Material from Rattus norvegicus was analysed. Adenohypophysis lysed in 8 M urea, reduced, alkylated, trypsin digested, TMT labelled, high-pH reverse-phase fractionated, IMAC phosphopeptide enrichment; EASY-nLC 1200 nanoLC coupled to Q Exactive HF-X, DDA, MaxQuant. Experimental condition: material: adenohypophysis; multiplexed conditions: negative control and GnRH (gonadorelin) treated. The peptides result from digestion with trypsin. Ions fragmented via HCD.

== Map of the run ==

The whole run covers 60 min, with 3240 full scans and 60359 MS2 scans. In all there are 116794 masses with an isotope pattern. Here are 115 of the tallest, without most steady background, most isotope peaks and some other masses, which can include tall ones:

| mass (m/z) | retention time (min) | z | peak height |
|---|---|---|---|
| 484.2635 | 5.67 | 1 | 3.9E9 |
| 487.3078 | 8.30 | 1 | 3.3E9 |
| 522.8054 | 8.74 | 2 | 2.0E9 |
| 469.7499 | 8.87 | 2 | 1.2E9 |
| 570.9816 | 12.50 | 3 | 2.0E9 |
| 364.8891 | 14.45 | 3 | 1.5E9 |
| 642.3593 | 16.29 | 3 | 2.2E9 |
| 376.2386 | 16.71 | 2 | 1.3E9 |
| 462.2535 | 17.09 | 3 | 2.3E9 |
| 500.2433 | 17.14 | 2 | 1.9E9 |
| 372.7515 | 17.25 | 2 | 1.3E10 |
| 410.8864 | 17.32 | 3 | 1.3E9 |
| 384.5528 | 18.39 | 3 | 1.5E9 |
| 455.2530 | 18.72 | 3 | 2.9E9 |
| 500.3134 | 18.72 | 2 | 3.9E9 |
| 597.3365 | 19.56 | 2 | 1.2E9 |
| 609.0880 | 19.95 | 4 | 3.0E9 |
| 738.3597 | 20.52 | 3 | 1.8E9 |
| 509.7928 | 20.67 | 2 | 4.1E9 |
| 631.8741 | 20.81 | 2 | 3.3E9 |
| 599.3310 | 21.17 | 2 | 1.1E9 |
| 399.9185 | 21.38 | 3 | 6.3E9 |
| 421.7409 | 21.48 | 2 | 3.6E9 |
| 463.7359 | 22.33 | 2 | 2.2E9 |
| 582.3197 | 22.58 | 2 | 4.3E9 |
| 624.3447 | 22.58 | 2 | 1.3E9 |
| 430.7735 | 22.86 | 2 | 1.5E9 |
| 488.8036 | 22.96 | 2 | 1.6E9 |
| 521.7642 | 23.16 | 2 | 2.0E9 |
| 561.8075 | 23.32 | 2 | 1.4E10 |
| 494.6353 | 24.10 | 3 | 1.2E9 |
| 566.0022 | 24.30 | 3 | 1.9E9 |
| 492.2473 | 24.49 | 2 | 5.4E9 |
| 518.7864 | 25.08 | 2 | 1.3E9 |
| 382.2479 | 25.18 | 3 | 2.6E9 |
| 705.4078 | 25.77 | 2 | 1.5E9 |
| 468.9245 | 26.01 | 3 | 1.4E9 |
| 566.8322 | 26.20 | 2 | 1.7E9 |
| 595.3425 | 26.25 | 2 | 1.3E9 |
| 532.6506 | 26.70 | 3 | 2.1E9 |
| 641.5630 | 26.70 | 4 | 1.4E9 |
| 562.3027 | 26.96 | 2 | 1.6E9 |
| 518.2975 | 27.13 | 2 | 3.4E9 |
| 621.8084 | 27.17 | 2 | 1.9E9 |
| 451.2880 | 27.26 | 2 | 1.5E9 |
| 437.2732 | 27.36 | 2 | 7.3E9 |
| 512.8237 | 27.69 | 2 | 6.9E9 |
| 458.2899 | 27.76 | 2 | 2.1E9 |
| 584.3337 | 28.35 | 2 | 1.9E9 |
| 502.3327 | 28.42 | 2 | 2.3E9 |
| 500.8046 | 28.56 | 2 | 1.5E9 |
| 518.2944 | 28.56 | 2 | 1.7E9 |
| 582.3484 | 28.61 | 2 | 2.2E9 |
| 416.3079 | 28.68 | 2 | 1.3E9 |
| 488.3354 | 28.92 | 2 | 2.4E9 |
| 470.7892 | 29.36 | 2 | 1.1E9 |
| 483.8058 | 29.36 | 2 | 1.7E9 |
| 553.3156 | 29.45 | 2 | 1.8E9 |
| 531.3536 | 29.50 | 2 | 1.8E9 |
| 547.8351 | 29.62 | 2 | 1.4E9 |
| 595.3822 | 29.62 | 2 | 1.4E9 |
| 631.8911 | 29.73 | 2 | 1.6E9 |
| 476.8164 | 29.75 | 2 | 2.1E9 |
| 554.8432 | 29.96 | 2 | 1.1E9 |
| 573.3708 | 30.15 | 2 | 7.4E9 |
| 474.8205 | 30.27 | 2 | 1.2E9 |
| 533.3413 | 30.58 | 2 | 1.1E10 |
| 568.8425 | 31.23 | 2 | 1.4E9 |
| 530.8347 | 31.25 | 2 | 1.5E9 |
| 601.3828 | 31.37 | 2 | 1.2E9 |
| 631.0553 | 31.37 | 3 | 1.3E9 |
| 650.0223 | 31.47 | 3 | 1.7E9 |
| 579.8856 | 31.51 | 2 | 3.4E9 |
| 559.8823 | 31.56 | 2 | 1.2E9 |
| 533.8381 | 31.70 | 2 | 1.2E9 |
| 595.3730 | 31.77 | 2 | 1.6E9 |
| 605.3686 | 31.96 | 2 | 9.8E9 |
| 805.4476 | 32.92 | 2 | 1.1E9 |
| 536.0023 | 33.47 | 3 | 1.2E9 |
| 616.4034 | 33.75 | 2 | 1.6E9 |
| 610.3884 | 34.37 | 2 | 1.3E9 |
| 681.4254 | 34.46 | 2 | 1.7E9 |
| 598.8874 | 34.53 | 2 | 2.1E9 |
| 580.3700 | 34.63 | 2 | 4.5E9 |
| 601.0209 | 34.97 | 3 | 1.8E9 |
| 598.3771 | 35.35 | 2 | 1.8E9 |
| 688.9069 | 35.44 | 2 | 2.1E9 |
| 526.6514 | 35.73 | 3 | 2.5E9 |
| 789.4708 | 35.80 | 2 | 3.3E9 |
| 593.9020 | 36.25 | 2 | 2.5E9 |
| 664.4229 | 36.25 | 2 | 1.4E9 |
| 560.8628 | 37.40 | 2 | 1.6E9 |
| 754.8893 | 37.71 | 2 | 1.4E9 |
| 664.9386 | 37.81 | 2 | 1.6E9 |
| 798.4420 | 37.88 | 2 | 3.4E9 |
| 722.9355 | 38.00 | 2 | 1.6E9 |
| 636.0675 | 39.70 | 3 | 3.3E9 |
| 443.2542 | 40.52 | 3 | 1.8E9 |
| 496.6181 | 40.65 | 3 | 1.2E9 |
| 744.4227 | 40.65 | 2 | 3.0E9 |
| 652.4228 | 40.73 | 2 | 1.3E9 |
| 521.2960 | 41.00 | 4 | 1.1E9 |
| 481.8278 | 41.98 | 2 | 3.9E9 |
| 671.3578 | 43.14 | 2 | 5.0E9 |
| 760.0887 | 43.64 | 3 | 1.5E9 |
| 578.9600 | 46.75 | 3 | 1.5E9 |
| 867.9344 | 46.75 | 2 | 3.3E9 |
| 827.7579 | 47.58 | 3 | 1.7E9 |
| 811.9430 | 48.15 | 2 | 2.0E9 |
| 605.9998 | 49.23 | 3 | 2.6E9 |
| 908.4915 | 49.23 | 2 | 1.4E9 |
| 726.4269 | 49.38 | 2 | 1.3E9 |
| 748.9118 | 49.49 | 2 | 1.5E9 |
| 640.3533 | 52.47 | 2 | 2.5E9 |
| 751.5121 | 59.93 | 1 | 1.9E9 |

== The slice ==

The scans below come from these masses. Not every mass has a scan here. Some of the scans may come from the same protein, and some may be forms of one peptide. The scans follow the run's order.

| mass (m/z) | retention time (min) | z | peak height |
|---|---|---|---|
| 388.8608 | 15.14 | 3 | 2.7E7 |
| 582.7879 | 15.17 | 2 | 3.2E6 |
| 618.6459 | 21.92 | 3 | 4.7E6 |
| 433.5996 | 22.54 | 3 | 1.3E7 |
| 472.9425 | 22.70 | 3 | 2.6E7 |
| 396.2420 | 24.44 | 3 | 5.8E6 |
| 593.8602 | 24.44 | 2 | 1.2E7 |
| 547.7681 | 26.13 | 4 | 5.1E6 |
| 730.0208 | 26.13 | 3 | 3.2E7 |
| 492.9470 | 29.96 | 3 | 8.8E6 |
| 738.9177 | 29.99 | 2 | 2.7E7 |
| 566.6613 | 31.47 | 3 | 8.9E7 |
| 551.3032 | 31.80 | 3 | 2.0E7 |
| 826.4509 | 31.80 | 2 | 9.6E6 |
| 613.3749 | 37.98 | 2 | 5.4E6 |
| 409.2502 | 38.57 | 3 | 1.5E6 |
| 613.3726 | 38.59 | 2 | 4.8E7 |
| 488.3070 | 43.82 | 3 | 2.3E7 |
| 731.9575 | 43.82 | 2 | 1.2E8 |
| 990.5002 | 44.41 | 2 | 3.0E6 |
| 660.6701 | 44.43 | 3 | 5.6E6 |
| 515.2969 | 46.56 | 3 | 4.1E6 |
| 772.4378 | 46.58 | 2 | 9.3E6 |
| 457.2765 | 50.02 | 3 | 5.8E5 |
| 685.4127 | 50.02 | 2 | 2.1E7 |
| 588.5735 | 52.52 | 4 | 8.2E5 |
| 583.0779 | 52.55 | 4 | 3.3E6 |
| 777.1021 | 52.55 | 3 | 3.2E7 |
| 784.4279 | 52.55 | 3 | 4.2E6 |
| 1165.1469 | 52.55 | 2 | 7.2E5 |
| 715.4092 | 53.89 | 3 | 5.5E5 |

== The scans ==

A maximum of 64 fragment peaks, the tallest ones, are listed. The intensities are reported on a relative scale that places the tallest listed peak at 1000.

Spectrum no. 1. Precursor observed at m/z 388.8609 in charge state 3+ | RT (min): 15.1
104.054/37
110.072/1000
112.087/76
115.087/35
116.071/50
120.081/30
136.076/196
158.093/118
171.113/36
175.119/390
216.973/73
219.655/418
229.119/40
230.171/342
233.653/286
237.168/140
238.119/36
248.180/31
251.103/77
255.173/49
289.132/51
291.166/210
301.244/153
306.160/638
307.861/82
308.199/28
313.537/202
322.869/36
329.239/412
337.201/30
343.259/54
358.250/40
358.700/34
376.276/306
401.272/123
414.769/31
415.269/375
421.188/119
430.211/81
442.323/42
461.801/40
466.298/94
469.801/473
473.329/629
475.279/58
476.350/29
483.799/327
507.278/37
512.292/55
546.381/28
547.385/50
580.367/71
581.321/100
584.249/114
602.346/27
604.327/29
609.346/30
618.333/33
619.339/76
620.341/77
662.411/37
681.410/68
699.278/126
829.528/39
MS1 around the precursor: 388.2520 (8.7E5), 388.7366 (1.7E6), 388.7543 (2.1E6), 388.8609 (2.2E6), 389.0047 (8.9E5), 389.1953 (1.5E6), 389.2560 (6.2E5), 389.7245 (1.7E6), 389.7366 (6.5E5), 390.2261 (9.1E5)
First choice: [+229.1629]-VHDYDMR (confident, 99%)
Peak assignments: imm(H) (110.07), y(2) (306.16), b(1) (329.24), y(1) (175.12), tag ion (230.17), b(2)(2+) (233.65), b(3)(2+) (291.17), imm(Y) (136.08), a(1) (301.24), y(5) (699.28), y(3) (421.19), y(1)-17 (158.09), y(4) (584.25), b(3) (581.32), b(2) (466.30), b(5)(2+) (430.21), imm(R-17) (112.09), y(2)-17 (289.13), imm(M) (104.05)

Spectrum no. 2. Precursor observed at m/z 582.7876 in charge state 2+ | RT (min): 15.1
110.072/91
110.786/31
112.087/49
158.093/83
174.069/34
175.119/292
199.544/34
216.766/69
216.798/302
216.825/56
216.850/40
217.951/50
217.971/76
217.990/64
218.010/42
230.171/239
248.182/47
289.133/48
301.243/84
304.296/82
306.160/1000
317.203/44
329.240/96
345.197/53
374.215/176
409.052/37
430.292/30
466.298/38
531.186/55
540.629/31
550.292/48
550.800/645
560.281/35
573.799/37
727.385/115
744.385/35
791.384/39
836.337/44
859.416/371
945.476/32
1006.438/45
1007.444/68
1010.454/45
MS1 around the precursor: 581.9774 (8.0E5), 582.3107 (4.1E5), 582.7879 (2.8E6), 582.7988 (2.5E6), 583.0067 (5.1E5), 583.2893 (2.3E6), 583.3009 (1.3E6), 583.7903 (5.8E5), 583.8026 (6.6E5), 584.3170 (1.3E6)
Same neutral mass as scan 1, at another charge and at about the same time. The peaks in common include scan 1's b(1), b(2), y(1) and y(2).
First choice: [+229.1629]-VHDYDMR (probable, 95%)
Peak assignments: y(2) (306.16), b(5) (859.42), y(1) (175.12), tag ion (230.17), b(1) (329.24), imm(H) (110.07), a(1) (301.24), y(1)-17 (158.09), int HDYD (531.19), imm(R-17) (112.09), y(2)-17 (289.13), y(6) (836.34), b(2) (466.30), b(4) (744.39)

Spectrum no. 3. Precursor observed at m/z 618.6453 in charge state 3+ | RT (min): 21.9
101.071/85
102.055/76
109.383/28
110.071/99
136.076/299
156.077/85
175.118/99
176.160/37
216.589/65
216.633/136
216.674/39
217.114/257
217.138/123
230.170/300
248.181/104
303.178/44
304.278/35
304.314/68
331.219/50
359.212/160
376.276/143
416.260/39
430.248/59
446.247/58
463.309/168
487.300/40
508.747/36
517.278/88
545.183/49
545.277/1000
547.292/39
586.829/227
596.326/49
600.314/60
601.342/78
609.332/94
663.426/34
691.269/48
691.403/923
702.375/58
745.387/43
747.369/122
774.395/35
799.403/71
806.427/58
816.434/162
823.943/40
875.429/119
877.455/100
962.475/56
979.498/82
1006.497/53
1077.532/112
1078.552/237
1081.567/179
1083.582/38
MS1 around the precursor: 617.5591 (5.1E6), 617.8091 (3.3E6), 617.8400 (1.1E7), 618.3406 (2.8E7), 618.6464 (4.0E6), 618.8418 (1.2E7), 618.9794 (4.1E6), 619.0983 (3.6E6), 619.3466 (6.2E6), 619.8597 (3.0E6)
First choice: [+229.1629]-ESATEQYNTNALQR (confident, 99%)
Peak assignments: y(9)-18(2+) (545.28), tag ion (230.17), imm(Y) (136.08), y(7) (816.43), b(1) (359.21), b(5) (747.37), b(6) (875.43), y(1) (175.12), b(3) (517.28), imm(Q) (101.07), y(8) (979.50), y(5) (601.34), imm(E) (102.06), y(7)-17 (799.40), b(4)-18 (600.31), b(2) (446.25), y(8)-17 (962.48), a(1) (331.22), y(2) (303.18), y(4) (487.30), y(3) (416.26)

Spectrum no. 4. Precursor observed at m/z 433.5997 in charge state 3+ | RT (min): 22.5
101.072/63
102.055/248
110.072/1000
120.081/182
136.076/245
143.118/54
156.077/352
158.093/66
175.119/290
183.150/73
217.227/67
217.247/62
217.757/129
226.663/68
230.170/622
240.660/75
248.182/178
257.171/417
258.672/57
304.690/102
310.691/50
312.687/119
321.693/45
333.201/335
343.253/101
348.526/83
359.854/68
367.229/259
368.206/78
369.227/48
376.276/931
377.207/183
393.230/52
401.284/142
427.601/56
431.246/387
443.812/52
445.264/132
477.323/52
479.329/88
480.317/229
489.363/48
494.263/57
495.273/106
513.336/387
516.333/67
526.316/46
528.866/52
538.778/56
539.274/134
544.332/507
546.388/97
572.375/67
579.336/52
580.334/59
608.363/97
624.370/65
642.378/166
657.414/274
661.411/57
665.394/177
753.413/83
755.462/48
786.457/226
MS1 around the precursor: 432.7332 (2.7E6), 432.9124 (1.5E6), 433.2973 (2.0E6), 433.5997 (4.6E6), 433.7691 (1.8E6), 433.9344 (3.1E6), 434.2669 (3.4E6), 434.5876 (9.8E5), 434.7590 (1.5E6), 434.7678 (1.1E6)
First choice: [+229.1629]-NSLLEHK[+229.1629] (confident, 98%)
Peak assignments: imm(H) (110.07), y(1) (376.28), tag ion (230.17), b(3) (544.33), y(2)(2+) (257.17), b(2) (431.25), y(2) (513.34), b(4) (657.41), imm(E) (102.06), b(5) (786.46), y(3) (642.38), y(3)-18(2+) (312.69), a(3) (516.33), y(3)-18 (624.37), precursor-18(3+) (427.60), y(4) (755.46), y(4)-18(2+) (369.23), b(3)-18 (526.32), y(3)(2+) (321.69)

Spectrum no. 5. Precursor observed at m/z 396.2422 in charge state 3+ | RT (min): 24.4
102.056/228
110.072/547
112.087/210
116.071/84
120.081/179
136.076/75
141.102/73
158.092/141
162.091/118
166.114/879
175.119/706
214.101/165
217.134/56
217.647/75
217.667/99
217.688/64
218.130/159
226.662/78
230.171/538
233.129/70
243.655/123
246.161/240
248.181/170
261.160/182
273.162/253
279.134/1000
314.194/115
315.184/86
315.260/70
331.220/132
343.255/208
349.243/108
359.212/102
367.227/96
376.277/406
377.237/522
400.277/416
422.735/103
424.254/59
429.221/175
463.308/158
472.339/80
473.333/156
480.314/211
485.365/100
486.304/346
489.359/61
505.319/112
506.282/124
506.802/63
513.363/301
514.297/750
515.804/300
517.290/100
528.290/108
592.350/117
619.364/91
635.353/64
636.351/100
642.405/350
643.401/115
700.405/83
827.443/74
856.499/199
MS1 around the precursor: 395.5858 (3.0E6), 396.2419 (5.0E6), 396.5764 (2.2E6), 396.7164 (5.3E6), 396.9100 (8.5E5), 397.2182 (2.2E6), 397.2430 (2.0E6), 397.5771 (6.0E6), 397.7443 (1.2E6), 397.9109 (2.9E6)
First choice: [+229.1629]-IGLEVDRR (confident, 99%)
Peak assignments: y(2)(2+) (166.11), y(1) (175.12), tag ion (230.17), b(2) (400.28), b(4) (642.41), b(3) (513.36), y(4)(2+) (273.16), imm(E) (102.06), imm(R-17) (112.09), b(1) (343.26), b(6) (856.50), y(3)-17 (429.22), y(1)-17 (158.09), y(2) (331.22), y(2)-17 (314.19), y(4)-17 (528.29), y(7)(2+) (422.74), a(3) (485.37), y(7)-17 (827.44), a(1) (315.26), b(7)(2+) (506.80)

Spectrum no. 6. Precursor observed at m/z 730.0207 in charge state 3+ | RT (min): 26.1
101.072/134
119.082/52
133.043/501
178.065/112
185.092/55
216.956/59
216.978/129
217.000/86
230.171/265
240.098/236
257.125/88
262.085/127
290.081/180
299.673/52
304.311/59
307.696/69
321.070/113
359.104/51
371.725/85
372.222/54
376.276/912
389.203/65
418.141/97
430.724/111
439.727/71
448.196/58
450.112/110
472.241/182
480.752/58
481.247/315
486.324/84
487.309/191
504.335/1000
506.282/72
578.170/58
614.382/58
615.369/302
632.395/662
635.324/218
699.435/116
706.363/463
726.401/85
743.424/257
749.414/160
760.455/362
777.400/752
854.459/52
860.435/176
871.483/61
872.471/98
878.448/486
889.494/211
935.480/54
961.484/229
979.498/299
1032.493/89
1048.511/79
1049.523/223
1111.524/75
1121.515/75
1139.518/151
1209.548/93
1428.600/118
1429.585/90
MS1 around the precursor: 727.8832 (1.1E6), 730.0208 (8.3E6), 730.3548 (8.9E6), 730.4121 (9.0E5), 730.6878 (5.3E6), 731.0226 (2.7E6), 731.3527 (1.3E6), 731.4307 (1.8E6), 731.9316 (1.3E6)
First choice: [+229.1629]-FEEAATTC[+57.0215]C[+57.0215]EQQQK[+229.1629] (confident, 99%)
Peak assignments: y(2) (504.34), y(1) (376.28), b(5) (777.40), y(3) (632.40), imm(C(cam)) (133.04), b(6) (878.45), b(4) (706.36), y(4) (760.46), y(3)-17 (615.37), b(7) (979.50), tag ion (230.17), y(4)-17 (743.42), b(7)-18 (961.48), y(6) (1049.52), b(3) (635.32), y(5) (889.49), y(2)-17 (487.31), int C[+57.0215]E (290.08), b(6)-18 (860.44), b(8) (1139.52), imm(Q) (101.07), int TC[+57.0215] (262.09), b(10) (1428.60), int C[+57.0215]C[+57.0215] (321.07), int C[+57.0215]C[+57.0215]E (450.11), y(5)-17 (872.47), int C[+57.0215]EQ (418.14), y(7) (1209.55), y(6)-17 (1032.49), int QQ (257.13), y(2)-18 (486.32), a(8) (1111.52), b(8)-18 (1121.52), b(2) (506.28), y(5)-18 (871.48), y(3)-18 (614.38), int C[+57.0215]C[+57.0215]EQ (578.17)

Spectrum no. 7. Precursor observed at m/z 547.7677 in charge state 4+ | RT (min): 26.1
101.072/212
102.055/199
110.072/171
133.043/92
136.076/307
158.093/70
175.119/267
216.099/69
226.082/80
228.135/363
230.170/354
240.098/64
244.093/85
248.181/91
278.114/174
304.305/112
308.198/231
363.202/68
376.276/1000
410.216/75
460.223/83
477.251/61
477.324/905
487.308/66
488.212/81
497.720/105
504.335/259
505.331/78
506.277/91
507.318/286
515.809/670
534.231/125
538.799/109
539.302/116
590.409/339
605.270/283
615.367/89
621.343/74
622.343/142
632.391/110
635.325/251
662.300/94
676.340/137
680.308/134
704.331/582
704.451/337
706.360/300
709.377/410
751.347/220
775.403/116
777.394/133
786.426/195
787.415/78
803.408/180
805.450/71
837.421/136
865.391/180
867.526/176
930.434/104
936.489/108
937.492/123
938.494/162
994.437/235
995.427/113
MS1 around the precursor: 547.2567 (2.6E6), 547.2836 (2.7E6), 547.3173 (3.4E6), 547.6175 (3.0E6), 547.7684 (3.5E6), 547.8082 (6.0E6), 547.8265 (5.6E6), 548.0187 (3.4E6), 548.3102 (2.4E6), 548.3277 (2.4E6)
The same neutral mass as scan 6, in a different charge state and at about the same time. Shared peaks include scan 6's b(2), b(3), b(4), b(5), y(1), y(2) and y(3).
First choice: [+229.1629]-FEEAATTC[+57.0215]C[+57.0215]EQQQK[+229.1629] (confident, 99%)
Peak assignments: y(1) (376.28), tag ion (230.17), b(4) (706.36), y(7)(2+) (605.27), y(2) (504.34), b(3) (635.33), imm(Q) (101.07), imm(E) (102.06), b(5) (777.39), y(3) (632.39), imm(C(cam)) (133.04), b(2) (506.28), y(3)-17 (615.37), y(2)-17 (487.31)

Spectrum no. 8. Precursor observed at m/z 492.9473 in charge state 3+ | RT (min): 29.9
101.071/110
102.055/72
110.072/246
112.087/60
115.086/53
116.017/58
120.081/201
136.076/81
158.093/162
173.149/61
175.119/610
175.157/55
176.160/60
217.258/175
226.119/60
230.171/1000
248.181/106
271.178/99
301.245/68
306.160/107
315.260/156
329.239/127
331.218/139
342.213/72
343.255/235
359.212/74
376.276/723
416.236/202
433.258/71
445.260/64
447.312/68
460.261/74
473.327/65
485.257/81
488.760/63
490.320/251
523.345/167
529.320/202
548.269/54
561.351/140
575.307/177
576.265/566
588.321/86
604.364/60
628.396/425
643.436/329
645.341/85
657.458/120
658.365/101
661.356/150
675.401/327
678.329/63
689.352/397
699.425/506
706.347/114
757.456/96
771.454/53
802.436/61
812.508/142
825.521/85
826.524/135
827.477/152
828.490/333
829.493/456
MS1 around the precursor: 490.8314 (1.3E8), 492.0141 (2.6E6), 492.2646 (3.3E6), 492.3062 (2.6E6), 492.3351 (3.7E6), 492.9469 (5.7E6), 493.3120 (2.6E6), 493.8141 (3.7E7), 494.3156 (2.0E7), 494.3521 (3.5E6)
First choice: [+229.1629]-ADC[+57.0215]IINANK[+229.1629] (confident, 99%)
Peak assignments: tag ion (230.17), y(1) (376.28), b(3) (576.27), b(4) (689.35), y(4) (675.40), y(2) (490.32), b(2) (416.24), a(4) (661.36), y(3) (561.35), b(5) (802.44), a(3) (548.27), y(5)-17 (771.45)

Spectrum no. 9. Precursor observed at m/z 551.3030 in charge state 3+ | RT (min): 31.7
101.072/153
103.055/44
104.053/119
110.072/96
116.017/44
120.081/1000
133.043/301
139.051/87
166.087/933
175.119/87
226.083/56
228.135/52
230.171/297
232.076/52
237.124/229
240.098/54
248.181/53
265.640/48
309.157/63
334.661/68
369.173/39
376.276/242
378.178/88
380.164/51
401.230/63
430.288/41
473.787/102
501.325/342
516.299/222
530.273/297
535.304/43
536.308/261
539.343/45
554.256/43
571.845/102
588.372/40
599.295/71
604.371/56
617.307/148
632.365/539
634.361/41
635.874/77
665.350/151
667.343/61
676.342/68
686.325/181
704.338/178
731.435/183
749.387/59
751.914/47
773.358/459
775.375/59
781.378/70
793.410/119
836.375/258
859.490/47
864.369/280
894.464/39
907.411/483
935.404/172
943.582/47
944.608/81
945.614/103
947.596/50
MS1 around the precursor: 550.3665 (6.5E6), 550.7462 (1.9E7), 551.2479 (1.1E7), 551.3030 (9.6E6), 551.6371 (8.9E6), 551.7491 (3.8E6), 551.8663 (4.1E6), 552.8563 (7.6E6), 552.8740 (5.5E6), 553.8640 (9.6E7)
First choice: [+229.1629]-SLAMVQQEC[+57.0215]K[+229.1629] (confident, 99%)
Peak assignments: b(4) (632.37), b(3) (501.33), imm(C(cam)) (133.04), tag ion (230.17), y(2) (536.31), y(1) (376.28), b(5) (731.44), imm(Q) (101.07), y(3) (665.35), imm(M) (104.05), y(4) (793.41), a(4) (604.37), b(6) (859.49), b(2) (430.29)

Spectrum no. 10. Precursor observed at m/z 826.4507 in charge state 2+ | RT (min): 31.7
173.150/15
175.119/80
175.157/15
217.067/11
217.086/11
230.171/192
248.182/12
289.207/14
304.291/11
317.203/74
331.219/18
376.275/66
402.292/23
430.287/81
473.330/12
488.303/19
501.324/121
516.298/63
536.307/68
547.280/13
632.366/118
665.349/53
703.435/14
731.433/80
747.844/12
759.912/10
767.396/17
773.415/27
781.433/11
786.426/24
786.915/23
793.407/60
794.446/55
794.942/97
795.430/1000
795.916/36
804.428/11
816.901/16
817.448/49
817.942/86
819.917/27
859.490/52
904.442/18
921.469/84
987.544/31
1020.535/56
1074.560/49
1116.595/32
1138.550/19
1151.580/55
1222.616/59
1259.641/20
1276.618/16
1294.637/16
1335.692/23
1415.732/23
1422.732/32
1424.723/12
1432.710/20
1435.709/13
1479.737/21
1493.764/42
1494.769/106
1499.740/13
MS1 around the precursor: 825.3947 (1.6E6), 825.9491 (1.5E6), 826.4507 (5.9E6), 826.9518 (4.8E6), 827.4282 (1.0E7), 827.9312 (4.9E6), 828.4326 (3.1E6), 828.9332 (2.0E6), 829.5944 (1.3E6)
The same neutral mass as scan 9, in a different charge state and at about the same time. The peaks in common include that scan's b(3), b(4), b(5), b(6), y(1), y(2), y(3) and y(4).
First choice: [+229.1629]-SLAMVQQEC[+57.0215]K[+229.1629] (confident, 99%)
Peak assignments: tag ion (230.17), b(3) (501.32), b(4) (632.37), precursor-17(2+) (817.94), y(5) (921.47), b(2) (430.29), b(5) (731.43), b(1) (317.20), y(2) (536.31), y(1) (376.28), y(4) (793.41), y(8) (1222.62), y(6) (1020.54), y(7) (1151.58), y(3) (665.35), b(6) (859.49), precursor-18(2+) (817.45), b(8) (1116.60), b(7) (987.54), y(9) (1335.69), a(2) (402.29), y(5)-17 (904.44), b(9) (1276.62), a(5) (703.44), a(1) (289.21), a(3) (473.33)

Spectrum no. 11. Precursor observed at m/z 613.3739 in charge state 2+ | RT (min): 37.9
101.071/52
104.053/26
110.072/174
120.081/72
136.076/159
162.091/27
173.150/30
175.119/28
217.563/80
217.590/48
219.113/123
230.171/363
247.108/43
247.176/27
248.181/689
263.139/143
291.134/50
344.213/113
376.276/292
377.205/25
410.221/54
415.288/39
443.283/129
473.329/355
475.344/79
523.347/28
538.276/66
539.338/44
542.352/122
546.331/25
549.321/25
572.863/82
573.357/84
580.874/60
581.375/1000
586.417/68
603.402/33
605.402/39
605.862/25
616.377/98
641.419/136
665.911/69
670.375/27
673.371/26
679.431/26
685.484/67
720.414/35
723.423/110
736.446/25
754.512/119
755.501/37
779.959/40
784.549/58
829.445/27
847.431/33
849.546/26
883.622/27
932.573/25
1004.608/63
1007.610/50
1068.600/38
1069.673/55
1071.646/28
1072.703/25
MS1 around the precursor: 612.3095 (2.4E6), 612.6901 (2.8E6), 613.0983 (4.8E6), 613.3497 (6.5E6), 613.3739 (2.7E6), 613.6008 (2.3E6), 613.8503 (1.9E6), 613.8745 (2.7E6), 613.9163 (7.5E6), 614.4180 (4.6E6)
First choice: [+229.1629]-M[+15.9949]LGGVFK[+229.1629] (probable, 90%)
Peak assignments: precursor-64(2+) (581.38), tag ion (230.17), y(1) (376.28), imm(F) (120.08), y(2) (523.35), y(6) (849.55), imm(M) (104.05), y(4) (679.43), b(1) (377.21), y(5) (736.45)
Apparently also in the isolation window: [+229.1629]-NVVVIPK[+229.1629], charge 2, m/z 613.92; its peaks: b(2) (443.28), y(2) (473.33), b(3) (542.35), y(3) (586.42), b(4) (641.42), y(4) (685.48), y(5) (784.55), y(6) (883.62)

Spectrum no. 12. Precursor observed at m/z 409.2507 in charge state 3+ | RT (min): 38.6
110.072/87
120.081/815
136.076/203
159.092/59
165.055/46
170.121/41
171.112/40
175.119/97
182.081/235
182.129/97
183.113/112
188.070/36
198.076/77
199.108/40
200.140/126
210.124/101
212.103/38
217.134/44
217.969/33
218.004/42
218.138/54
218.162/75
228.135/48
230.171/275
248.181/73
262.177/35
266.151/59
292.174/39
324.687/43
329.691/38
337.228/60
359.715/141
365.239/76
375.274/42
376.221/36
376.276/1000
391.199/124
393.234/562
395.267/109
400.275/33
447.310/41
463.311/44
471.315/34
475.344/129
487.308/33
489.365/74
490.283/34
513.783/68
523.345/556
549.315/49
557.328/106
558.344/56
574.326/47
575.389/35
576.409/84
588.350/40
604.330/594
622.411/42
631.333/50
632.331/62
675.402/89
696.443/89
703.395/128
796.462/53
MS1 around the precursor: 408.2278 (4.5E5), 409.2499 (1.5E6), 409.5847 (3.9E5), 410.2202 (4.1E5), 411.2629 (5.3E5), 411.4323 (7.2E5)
First choice: [+229.1629]-M[+15.9949]LGGVFK[+229.1629] (probable, 85%)
Peak assignments: y(1) (376.28), imm(F) (120.08), b(4) (604.33), y(2) (523.35), tag ion (230.17), b(5) (703.40), a(5) (675.40), int LGG (228.14), y(3) (622.41), int LG (171.11), y(2)(2+) (262.18), b(2) (490.28)

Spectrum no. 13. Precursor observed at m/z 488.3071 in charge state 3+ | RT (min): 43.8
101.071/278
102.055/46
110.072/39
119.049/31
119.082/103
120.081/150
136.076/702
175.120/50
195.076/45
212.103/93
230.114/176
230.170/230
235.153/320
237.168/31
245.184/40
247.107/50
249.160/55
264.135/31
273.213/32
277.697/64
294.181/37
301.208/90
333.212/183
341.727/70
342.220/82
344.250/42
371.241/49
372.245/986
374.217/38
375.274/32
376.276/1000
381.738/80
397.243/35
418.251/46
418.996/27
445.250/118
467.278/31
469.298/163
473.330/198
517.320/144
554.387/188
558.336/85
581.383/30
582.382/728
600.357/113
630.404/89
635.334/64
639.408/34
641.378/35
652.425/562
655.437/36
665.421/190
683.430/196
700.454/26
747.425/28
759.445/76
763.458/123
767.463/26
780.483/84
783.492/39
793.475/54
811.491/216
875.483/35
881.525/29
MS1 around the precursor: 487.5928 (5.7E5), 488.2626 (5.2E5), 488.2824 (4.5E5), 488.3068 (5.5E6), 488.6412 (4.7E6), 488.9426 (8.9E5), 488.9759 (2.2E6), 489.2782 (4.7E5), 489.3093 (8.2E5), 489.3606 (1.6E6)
First choice: [+229.1629]-AAPITQYLK[+229.1629] (confident, 99%)
Peak assignments: y(1) (376.28), b(2) (372.25), b(4) (582.38), imm(Y) (136.08), y(3) (652.43), imm(Q) (101.07), tag ion (230.17), b(6) (811.49), b(5) (683.43), b(5)-18 (665.42), a(4) (554.39), int TQ (230.11), b(3) (469.30), y(4)-17 (763.46), int TQ-18 (212.10), b(1) (301.21), y(4) (780.48), b(6)-18 (793.48), a(2) (344.25), y(2)(2+) (245.18), a(6) (783.49), a(5) (655.44), a(1) (273.21), y(5) (881.53)

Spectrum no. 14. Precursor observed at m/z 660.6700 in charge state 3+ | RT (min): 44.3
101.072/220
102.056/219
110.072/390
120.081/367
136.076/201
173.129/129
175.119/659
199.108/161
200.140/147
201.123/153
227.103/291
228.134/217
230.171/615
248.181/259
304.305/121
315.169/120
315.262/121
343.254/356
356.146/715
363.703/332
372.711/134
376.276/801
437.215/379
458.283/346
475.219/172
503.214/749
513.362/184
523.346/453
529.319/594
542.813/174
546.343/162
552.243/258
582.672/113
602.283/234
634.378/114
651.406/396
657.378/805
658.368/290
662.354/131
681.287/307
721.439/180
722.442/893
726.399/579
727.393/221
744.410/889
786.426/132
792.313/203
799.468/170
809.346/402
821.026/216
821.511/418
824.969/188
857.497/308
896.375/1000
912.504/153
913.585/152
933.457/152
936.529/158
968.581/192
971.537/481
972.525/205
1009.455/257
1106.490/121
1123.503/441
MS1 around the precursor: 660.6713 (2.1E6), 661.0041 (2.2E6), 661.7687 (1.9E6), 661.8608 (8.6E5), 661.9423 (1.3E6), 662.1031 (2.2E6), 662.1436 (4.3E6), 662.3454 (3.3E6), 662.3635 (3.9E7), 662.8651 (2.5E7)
First choice: [+229.1629]-LDAQSLNLSQEDFDR (confident, 99%)
Peak assignments: y(7) (896.38), b(5) (744.41), b(4) (657.38), y(1) (175.12), tag ion (230.17), b(3) (529.32), b(5)-18 (726.40), b(7) (971.54), y(9) (1123.50), y(6) (809.35), y(3) (437.22), imm(F) (120.08), b(1) (343.25), b(2) (458.28), b(6) (857.50), y(5) (681.29), y(4) (552.24), y(8) (1009.46), imm(Q) (101.07), imm(E) (102.06), int LN (228.13), y(6)-17 (792.31), int SL (201.12), int LN-28 (200.14), int SL-28 (173.13), a(1) (315.26), int SLN (315.17)

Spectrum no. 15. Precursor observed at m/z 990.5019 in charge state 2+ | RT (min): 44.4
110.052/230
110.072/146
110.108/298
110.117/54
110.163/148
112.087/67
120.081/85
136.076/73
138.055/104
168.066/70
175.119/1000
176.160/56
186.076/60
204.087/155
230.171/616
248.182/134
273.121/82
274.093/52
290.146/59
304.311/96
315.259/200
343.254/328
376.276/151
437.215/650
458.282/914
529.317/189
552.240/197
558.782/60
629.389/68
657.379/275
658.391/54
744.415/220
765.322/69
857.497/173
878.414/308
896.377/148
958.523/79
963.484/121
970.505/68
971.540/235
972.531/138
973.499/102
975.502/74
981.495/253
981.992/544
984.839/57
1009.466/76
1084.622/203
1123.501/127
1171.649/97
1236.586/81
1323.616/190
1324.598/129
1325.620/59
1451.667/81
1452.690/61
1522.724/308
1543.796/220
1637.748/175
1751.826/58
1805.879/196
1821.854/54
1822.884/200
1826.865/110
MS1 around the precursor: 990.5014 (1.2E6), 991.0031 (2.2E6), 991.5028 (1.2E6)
The same neutral mass as scan 14, at another charge and at about the same time. Shared peaks include scan 14's b(6), b(7), y(1), y(3), y(4), y(7), y(8) and y(9).
First choice: [+229.1629]-LDAQSLNLSQEDFDR (confident, 99%)
Peak assignments: y(1) (175.12), b(2) (458.28), y(3) (437.22), tag ion (230.17), precursor-17(2+) (981.99), b(1) (343.25), y(13) (1522.72), b(4) (657.38), precursor-18(2+) (981.50), b(7) (971.54), b(5) (744.42), b(12) (1543.80), b(8) (1084.62), a(1) (315.26), y(4) (552.24), b(14) (1805.88), y(11) (1323.62), b(3) (529.32), y(14) (1637.75), b(6) (857.50), y(7) (896.38), y(9) (1123.50), b(9) (1171.65), imm(F) (120.08), y(2)-17 (273.12), y(12) (1451.67), y(10) (1236.59), y(8) (1009.47), imm(R-17) (112.09), y(2) (290.15)

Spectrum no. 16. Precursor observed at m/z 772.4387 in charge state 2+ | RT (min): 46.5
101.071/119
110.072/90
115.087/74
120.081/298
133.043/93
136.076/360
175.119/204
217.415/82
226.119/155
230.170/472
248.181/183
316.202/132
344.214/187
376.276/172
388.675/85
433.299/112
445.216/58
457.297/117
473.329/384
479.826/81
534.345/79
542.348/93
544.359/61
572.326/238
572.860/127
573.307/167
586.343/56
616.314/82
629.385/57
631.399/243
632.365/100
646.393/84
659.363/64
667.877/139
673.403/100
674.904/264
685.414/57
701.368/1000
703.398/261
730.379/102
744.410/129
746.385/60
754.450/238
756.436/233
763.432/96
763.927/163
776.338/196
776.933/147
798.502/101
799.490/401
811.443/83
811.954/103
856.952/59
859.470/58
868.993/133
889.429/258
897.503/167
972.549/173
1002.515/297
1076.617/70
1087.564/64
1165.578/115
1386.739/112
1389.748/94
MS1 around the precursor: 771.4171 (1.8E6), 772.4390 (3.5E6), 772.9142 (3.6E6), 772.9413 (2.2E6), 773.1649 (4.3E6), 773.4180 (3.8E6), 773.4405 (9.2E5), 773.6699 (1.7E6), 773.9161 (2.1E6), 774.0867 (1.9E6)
First choice: [+229.1629]-NLDLLSQLNER (probable, 90%)
Peak assignments: tag ion (230.17), b(3) (572.33), y(1) (175.12), b(1) (344.21), y(8) (972.55), precursor-17(2+) (763.93), imm(Q) (101.07), b(2) (457.30), b(5) (798.50), precursor-18(2+) (763.43), y(9) (1087.56), y(6) (746.39), y(7) (859.47), b(4) (685.41)

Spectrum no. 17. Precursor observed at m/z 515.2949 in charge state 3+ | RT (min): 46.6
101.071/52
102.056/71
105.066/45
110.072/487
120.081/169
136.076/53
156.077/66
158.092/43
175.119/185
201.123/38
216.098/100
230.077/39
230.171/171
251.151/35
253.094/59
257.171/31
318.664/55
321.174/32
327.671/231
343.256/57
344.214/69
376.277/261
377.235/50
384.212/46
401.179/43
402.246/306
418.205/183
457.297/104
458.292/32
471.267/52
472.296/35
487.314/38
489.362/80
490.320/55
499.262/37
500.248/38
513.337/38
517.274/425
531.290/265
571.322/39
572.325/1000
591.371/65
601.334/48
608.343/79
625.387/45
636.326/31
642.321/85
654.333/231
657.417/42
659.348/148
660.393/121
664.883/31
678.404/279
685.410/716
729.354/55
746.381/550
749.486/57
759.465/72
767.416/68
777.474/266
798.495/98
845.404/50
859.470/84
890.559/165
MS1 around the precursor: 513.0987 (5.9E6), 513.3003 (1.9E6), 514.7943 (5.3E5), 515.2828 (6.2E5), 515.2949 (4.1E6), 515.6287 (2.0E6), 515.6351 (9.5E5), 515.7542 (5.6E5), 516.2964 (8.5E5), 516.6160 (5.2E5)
Same neutral mass as scan 16, at another charge and at about the same time. Shared peaks include scan 16's b(1), b(2), b(3), b(4), b(5), y(1), y(6) and y(7).
First choice: [+229.1629]-NLDLLSQLNER (confident, 99%)
Peak assignments: b(3) (572.33), b(4) (685.41), y(6) (746.38), y(4) (531.29), y(1) (175.12), y(3) (418.21), tag ion (230.17), y(5) (659.35), b(2) (457.30), int SQ (216.10), b(5) (798.50), y(5)-17 (642.32), y(7) (859.47), imm(E) (102.06), b(1) (344.21), y(6)-17 (729.35), imm(Q) (101.07), y(3)-17 (401.18), y(1)-17 (158.09), a(4) (657.42), int LS (201.12), y(5)-18(2+) (321.17)

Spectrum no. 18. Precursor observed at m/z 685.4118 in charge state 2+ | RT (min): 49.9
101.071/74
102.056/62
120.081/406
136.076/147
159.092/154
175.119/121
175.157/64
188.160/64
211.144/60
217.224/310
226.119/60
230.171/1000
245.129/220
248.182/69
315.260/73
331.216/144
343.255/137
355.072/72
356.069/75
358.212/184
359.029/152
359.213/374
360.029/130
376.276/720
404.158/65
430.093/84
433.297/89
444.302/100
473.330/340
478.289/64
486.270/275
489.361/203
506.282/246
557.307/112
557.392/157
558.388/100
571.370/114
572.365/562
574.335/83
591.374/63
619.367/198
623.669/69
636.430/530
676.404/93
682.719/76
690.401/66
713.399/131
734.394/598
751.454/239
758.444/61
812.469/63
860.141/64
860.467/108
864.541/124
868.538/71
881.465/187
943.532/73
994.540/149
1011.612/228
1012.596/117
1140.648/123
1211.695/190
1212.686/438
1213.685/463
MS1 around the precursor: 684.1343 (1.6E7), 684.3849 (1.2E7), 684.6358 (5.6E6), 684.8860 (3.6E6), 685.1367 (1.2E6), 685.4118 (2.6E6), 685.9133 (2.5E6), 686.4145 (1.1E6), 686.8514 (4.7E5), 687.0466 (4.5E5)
First choice: [+229.1629]-EFIDFLK[+229.1629] (confident, 99%)
Peak assignments: tag ion (230.17), y(1) (376.28), b(4) (734.39), y(3) (636.43), imm(F) (120.08), b(1) (359.21), b(2) (506.28), y(4) (751.45), y(6) (1011.61), y(2) (489.36), b(3) (619.37), b(5) (881.47), b(6) (994.54), a(1) (331.22), y(5) (864.54), precursor-18(2+) (676.40), a(2) (478.29), a(3) (591.37), imm(E) (102.06)

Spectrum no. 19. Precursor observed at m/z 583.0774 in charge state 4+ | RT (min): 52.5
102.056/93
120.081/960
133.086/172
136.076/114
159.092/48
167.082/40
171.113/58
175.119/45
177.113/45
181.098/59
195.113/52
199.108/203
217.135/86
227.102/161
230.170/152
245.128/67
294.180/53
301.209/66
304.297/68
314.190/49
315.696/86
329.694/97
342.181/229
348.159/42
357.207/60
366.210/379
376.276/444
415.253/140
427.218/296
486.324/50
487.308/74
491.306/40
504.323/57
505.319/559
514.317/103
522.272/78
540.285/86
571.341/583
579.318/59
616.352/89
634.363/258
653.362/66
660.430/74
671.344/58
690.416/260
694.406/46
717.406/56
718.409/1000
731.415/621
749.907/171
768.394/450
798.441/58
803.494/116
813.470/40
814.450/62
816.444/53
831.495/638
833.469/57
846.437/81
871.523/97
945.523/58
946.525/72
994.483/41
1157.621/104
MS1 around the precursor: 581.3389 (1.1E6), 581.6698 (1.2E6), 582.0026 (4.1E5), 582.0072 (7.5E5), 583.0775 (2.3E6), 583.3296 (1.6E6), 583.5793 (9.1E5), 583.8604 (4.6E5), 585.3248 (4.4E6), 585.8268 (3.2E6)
First choice: [+229.1629]-ANVGFLPPFPTLDPEEK[+229.1629] (confident, 99%)
Peak assignments: b(5) (718.41), imm(F) (120.08), b(6) (831.50), y(4) (731.42), b(4) (571.34), y(2) (505.32), y(1) (376.28), y(4)(2+) (366.21), int PTLD (427.22), a(5) (690.42), y(3) (634.36), int PPF (342.18), int PT (199.11), y(11)(2+) (749.91), int PE (227.10), tag ion (230.17), b(2) (415.25), a(6) (803.49), y(8) (1157.62), b(3) (514.32), imm(E) (102.06), y(3)-18 (616.35), int PF-28 (217.14), int PPFPT (540.29), y(5) (846.44), y(7)-17(2+) (522.27), y(2)-18 (487.31), int PF (245.13), b(1) (301.21), int PPFPTL (653.36), y(4)-18(2+) (357.21), y(8)(2+) (579.32), int PT-18 (181.10), int PFPTLD (671.34), int PT-28 (171.11), int PP (195.11), a(3) (486.32)

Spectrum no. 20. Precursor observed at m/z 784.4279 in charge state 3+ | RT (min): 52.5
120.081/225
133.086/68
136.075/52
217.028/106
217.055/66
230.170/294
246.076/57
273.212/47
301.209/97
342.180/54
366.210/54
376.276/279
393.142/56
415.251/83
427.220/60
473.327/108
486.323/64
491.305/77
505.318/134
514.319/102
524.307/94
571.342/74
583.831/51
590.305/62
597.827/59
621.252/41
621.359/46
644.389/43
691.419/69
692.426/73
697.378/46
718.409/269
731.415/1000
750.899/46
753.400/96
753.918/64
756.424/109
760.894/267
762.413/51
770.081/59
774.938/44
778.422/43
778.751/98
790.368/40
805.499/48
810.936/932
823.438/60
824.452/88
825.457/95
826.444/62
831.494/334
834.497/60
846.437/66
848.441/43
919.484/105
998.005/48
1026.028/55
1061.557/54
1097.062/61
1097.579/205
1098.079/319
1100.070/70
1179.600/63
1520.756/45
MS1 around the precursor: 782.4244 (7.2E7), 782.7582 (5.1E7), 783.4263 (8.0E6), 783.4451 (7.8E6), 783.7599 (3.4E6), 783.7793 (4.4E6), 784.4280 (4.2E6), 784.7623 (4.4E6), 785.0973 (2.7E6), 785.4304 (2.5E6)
Compared with scan 19, this peptide measures about 21.98 Da heavier. Recurring here: scan 19's b(3), b(4), b(5), b(6), y(1), y(2), y(4) and y(4)(2+). Moved by the same mass, divided by the ion's charge: that scan's y(8) to 1179.60, y(8)(2+) to 590.31, y(11)(2+) to 760.89.
First choice: [+229.1629]-ANVGFLPPFPTLDPEEK[+229.1629] and a sodium ion in place of a proton (+21.982 Da), position not fixed by the fragments (probable, 90%)
Peak assignments: y(4) (731.42), b(6) (831.49), tag ion (230.17), y(1) (376.28), b(5) (718.41), y(11)(2+) (760.89), imm(F) (120.08), y(2) (505.32), y(14)(2+) (919.48), b(3) (514.32), precursor-17(3+) (778.75), b(1) (301.21), b(2) (415.25), b(4) (571.34), a(3) (486.32), y(8) (1179.60), y(8)(2+) (590.31), y(16)(2+) (1026.03), y(4)(2+) (366.21), int PPF (342.18), a(1) (273.21), precursor-18(3+) (778.42)

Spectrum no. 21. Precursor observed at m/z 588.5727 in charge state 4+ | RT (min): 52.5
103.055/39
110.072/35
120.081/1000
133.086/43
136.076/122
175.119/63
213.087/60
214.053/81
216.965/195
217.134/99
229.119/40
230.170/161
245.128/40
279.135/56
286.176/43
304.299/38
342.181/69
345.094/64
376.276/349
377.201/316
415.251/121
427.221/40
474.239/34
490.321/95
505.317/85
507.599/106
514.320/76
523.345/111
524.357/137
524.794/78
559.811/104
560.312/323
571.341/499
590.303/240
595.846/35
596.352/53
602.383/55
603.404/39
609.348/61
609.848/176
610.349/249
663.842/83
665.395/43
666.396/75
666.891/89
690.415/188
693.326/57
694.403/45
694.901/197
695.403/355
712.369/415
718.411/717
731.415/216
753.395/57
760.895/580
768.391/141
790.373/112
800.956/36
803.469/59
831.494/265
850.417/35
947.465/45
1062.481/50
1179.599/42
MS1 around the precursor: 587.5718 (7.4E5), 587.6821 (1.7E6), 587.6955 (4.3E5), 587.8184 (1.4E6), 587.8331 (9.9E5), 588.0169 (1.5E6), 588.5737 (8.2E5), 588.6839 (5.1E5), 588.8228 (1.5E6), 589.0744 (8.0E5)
The same neutral mass as scan 20, at another charge and at about the same time. Shared peaks include that scan's b(5), b(6), y(1), y(2), y(4), y(8), y(8)(2+) and y(11)(2+).
First choice: [+229.1629]-ANVGFLPPFPTLDPEEK[+229.1629] and a sodium ion in place of a proton (+21.982 Da), position not fixed by the fragments (probable, 90%)
Peak assignments: imm(F) (120.08), b(5) (718.41), y(11)(2+) (760.90), b(4) (571.34), y(10)(2+) (712.37), y(1) (376.28), b(6) (831.49), y(8)(2+) (590.30), y(4) (731.42), a(5) (690.42), tag ion (230.17), b(2) (415.25), int PF-28 (217.13), y(2) (505.32), y(9)(2+) (663.84), b(3) (514.32), int PPF (342.18), int PFPTLD[+21.9819] (693.33), y(8) (1179.60), int PF (245.13), y(5)-18 (850.42)

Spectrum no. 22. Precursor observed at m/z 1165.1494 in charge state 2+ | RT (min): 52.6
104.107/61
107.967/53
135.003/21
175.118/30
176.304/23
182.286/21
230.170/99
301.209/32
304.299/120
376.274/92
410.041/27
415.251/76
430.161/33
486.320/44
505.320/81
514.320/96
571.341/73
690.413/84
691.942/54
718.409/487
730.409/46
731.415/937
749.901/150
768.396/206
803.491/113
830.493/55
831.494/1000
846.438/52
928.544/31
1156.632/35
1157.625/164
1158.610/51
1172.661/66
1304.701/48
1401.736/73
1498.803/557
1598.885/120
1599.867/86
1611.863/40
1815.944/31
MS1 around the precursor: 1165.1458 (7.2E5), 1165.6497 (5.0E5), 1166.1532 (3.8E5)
The same neutral mass as scan 19, in a different charge state and at about the same time. Recurring here: scan 19's b(5), b(6), y(1), y(2), y(4), y(5), y(8) and y(11)(2+).
First choice: [+229.1629]-ANVGFLPPFPTLDPEEK[+229.1629] (confident, 99%)
Peak assignments: b(6) (831.49), y(4) (731.42), y(11) (1498.80), b(5) (718.41), y(8) (1157.63), y(11)(2+) (749.90), b(13) (1598.89), tag ion (230.17), b(3) (514.32), y(1) (376.27), a(5) (690.41), y(2) (505.32), b(2) (415.25), y(10) (1401.74), b(4) (571.34), b(9) (1172.66), y(5) (846.44), y(9) (1304.70), a(3) (486.32), y(12) (1611.86), precursor-17(2+) (1156.63), b(1) (301.21), b(7) (928.54), y(14) (1815.94)

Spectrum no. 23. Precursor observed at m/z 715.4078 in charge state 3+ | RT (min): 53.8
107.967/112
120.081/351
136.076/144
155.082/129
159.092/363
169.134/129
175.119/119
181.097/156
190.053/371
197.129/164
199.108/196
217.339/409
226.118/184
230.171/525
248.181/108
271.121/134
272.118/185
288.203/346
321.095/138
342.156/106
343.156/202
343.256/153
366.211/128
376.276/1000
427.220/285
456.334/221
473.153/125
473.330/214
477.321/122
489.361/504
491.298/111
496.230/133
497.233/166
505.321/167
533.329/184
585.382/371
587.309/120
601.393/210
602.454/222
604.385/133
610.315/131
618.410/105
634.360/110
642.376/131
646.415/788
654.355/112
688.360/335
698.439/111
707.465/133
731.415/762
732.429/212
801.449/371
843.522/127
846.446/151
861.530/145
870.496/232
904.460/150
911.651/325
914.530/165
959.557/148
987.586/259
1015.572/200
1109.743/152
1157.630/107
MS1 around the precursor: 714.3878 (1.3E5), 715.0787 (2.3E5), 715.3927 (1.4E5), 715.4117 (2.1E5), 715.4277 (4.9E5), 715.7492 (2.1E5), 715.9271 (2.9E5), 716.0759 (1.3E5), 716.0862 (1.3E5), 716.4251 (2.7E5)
Compared with scan 19, the neutral mass is about 185.08 Da lighter. The peaks in common include scan 19's y(1), y(2), y(3), y(4), y(4)(2+), y(5) and y(8). Moved by the same mass: scan 19's b(5) to 533.33 (b(3) here), b(6) to 646.42 (b(4) here).
First choice: [+229.1629]-VGFLPPFPTLDPEEK[+229.1629] (confident, 99%)
Peak assignments: y(1) (376.28), b(4) (646.42), y(4) (731.42), tag ion (230.17), imm(F) (120.08), int PTLD (427.22), b(7) (987.59), b(3) (533.33), y(2) (505.32), y(5) (846.45), y(4)(2+) (366.21), y(3) (634.36), y(8) (1157.63)

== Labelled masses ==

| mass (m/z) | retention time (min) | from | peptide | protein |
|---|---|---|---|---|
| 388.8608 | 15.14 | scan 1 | [+229.1629]-VHDYDMR | Ythdc1 |
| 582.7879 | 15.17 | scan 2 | [+229.1629]-VHDYDMR | Ythdc1 |
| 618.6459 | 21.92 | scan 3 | [+229.1629]-ESATEQYNTNALQR | Angpt1 |
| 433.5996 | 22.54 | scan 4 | [+229.1629]-NSLLEHK[+229.1629] | Angpt1 |
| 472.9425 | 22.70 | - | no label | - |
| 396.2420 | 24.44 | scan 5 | [+229.1629]-IGLEVDRR | Ythdc1 |
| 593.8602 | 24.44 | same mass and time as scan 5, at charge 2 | [+229.1629]-IGLEVDRR | Ythdc1 |
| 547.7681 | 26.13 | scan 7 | [+229.1629]-FEEAATTC[+57.0215]C[+57.0215]EQQQK[+229.1629] | Afm |
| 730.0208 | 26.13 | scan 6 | [+229.1629]-FEEAATTC[+57.0215]C[+57.0215]EQQQK[+229.1629] | Afm |
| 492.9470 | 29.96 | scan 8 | [+229.1629]-ADC[+57.0215]IINANK[+229.1629] | Afm |
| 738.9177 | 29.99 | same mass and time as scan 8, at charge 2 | [+229.1629]-ADC[+57.0215]IINANK[+229.1629] | Afm |
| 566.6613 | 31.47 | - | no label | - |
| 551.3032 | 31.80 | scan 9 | [+229.1629]-SLAMVQQEC[+57.0215]K[+229.1629] | Afm |
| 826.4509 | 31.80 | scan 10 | [+229.1629]-SLAMVQQEC[+57.0215]K[+229.1629] | Afm |
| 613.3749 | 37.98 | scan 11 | [+229.1629]-M[+15.9949]LGGVFK[+229.1629] | Ythdc1 |
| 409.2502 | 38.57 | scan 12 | [+229.1629]-M[+15.9949]LGGVFK[+229.1629] | Ythdc1 |
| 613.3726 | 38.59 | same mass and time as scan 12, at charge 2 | [+229.1629]-M[+15.9949]LGGVFK[+229.1629] | Ythdc1 |
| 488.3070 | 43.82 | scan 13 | [+229.1629]-AAPITQYLK[+229.1629] | Afm |
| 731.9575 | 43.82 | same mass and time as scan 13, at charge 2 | [+229.1629]-AAPITQYLK[+229.1629] | Afm |
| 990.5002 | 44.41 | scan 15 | [+229.1629]-LDAQSLNLSQEDFDR | Rabgef1 |
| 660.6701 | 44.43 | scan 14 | [+229.1629]-LDAQSLNLSQEDFDR | Rabgef1 |
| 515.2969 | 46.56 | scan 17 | [+229.1629]-NLDLLSQLNER | Rabgef1 |
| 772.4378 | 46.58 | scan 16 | [+229.1629]-NLDLLSQLNER | Rabgef1 |
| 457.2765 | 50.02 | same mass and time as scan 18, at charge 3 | [+229.1629]-EFIDFLK[+229.1629] | Rabgef1 |
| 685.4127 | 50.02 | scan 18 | [+229.1629]-EFIDFLK[+229.1629] | Rabgef1 |
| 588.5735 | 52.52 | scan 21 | [+229.1629]-ANVGFLPPFPTLDPEEK[+229.1629], carrying a sodium ion in place of a proton (+21.982 Da) at an undetermined site | Afm |
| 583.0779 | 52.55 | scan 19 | [+229.1629]-ANVGFLPPFPTLDPEEK[+229.1629] | Afm |
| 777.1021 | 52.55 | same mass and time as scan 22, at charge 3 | [+229.1629]-ANVGFLPPFPTLDPEEK[+229.1629] | Afm |
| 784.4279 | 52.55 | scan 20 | [+229.1629]-ANVGFLPPFPTLDPEEK[+229.1629] plus a sodium ion in place of a proton (+21.982 Da), site not determined | Afm |
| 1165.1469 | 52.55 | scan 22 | [+229.1629]-ANVGFLPPFPTLDPEEK[+229.1629] | Afm |
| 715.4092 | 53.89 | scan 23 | [+229.1629]-VGFLPPFPTLDPEEK[+229.1629] | Afm |

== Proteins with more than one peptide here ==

- Scans 1, 2, 5, 11 and 12: 3 peptides of YTH domain-containing protein 1 (Ythdc1, Q9QY02). These scans cover residues 155-162, 441-447 and 664-670 of its 738 residues.
- Scans 3 and 4: 2 peptides of Angiopoietin-1 (Angpt1, O35460). These scans cover residues 56-69 and 191-197 of its 497 residues.
- Scans 6, 7, 8, 9, 10, 13, 19, 20, 21, 22 and 23: 6 peptides of Afamin (Afm, P36953). These scans cover residues 131-147, 185-198, 206-214, 311-319 and 408-417 of its 608 residues.
- Scans 14, 15, 16, 17 and 18: 3 peptides of RAB guanine nucleotide exchange factor 1 (Rabgef1, A0A8I6ABA8). These scans cover residues 165-171, 393-407 and 437-447 of its 515 residues.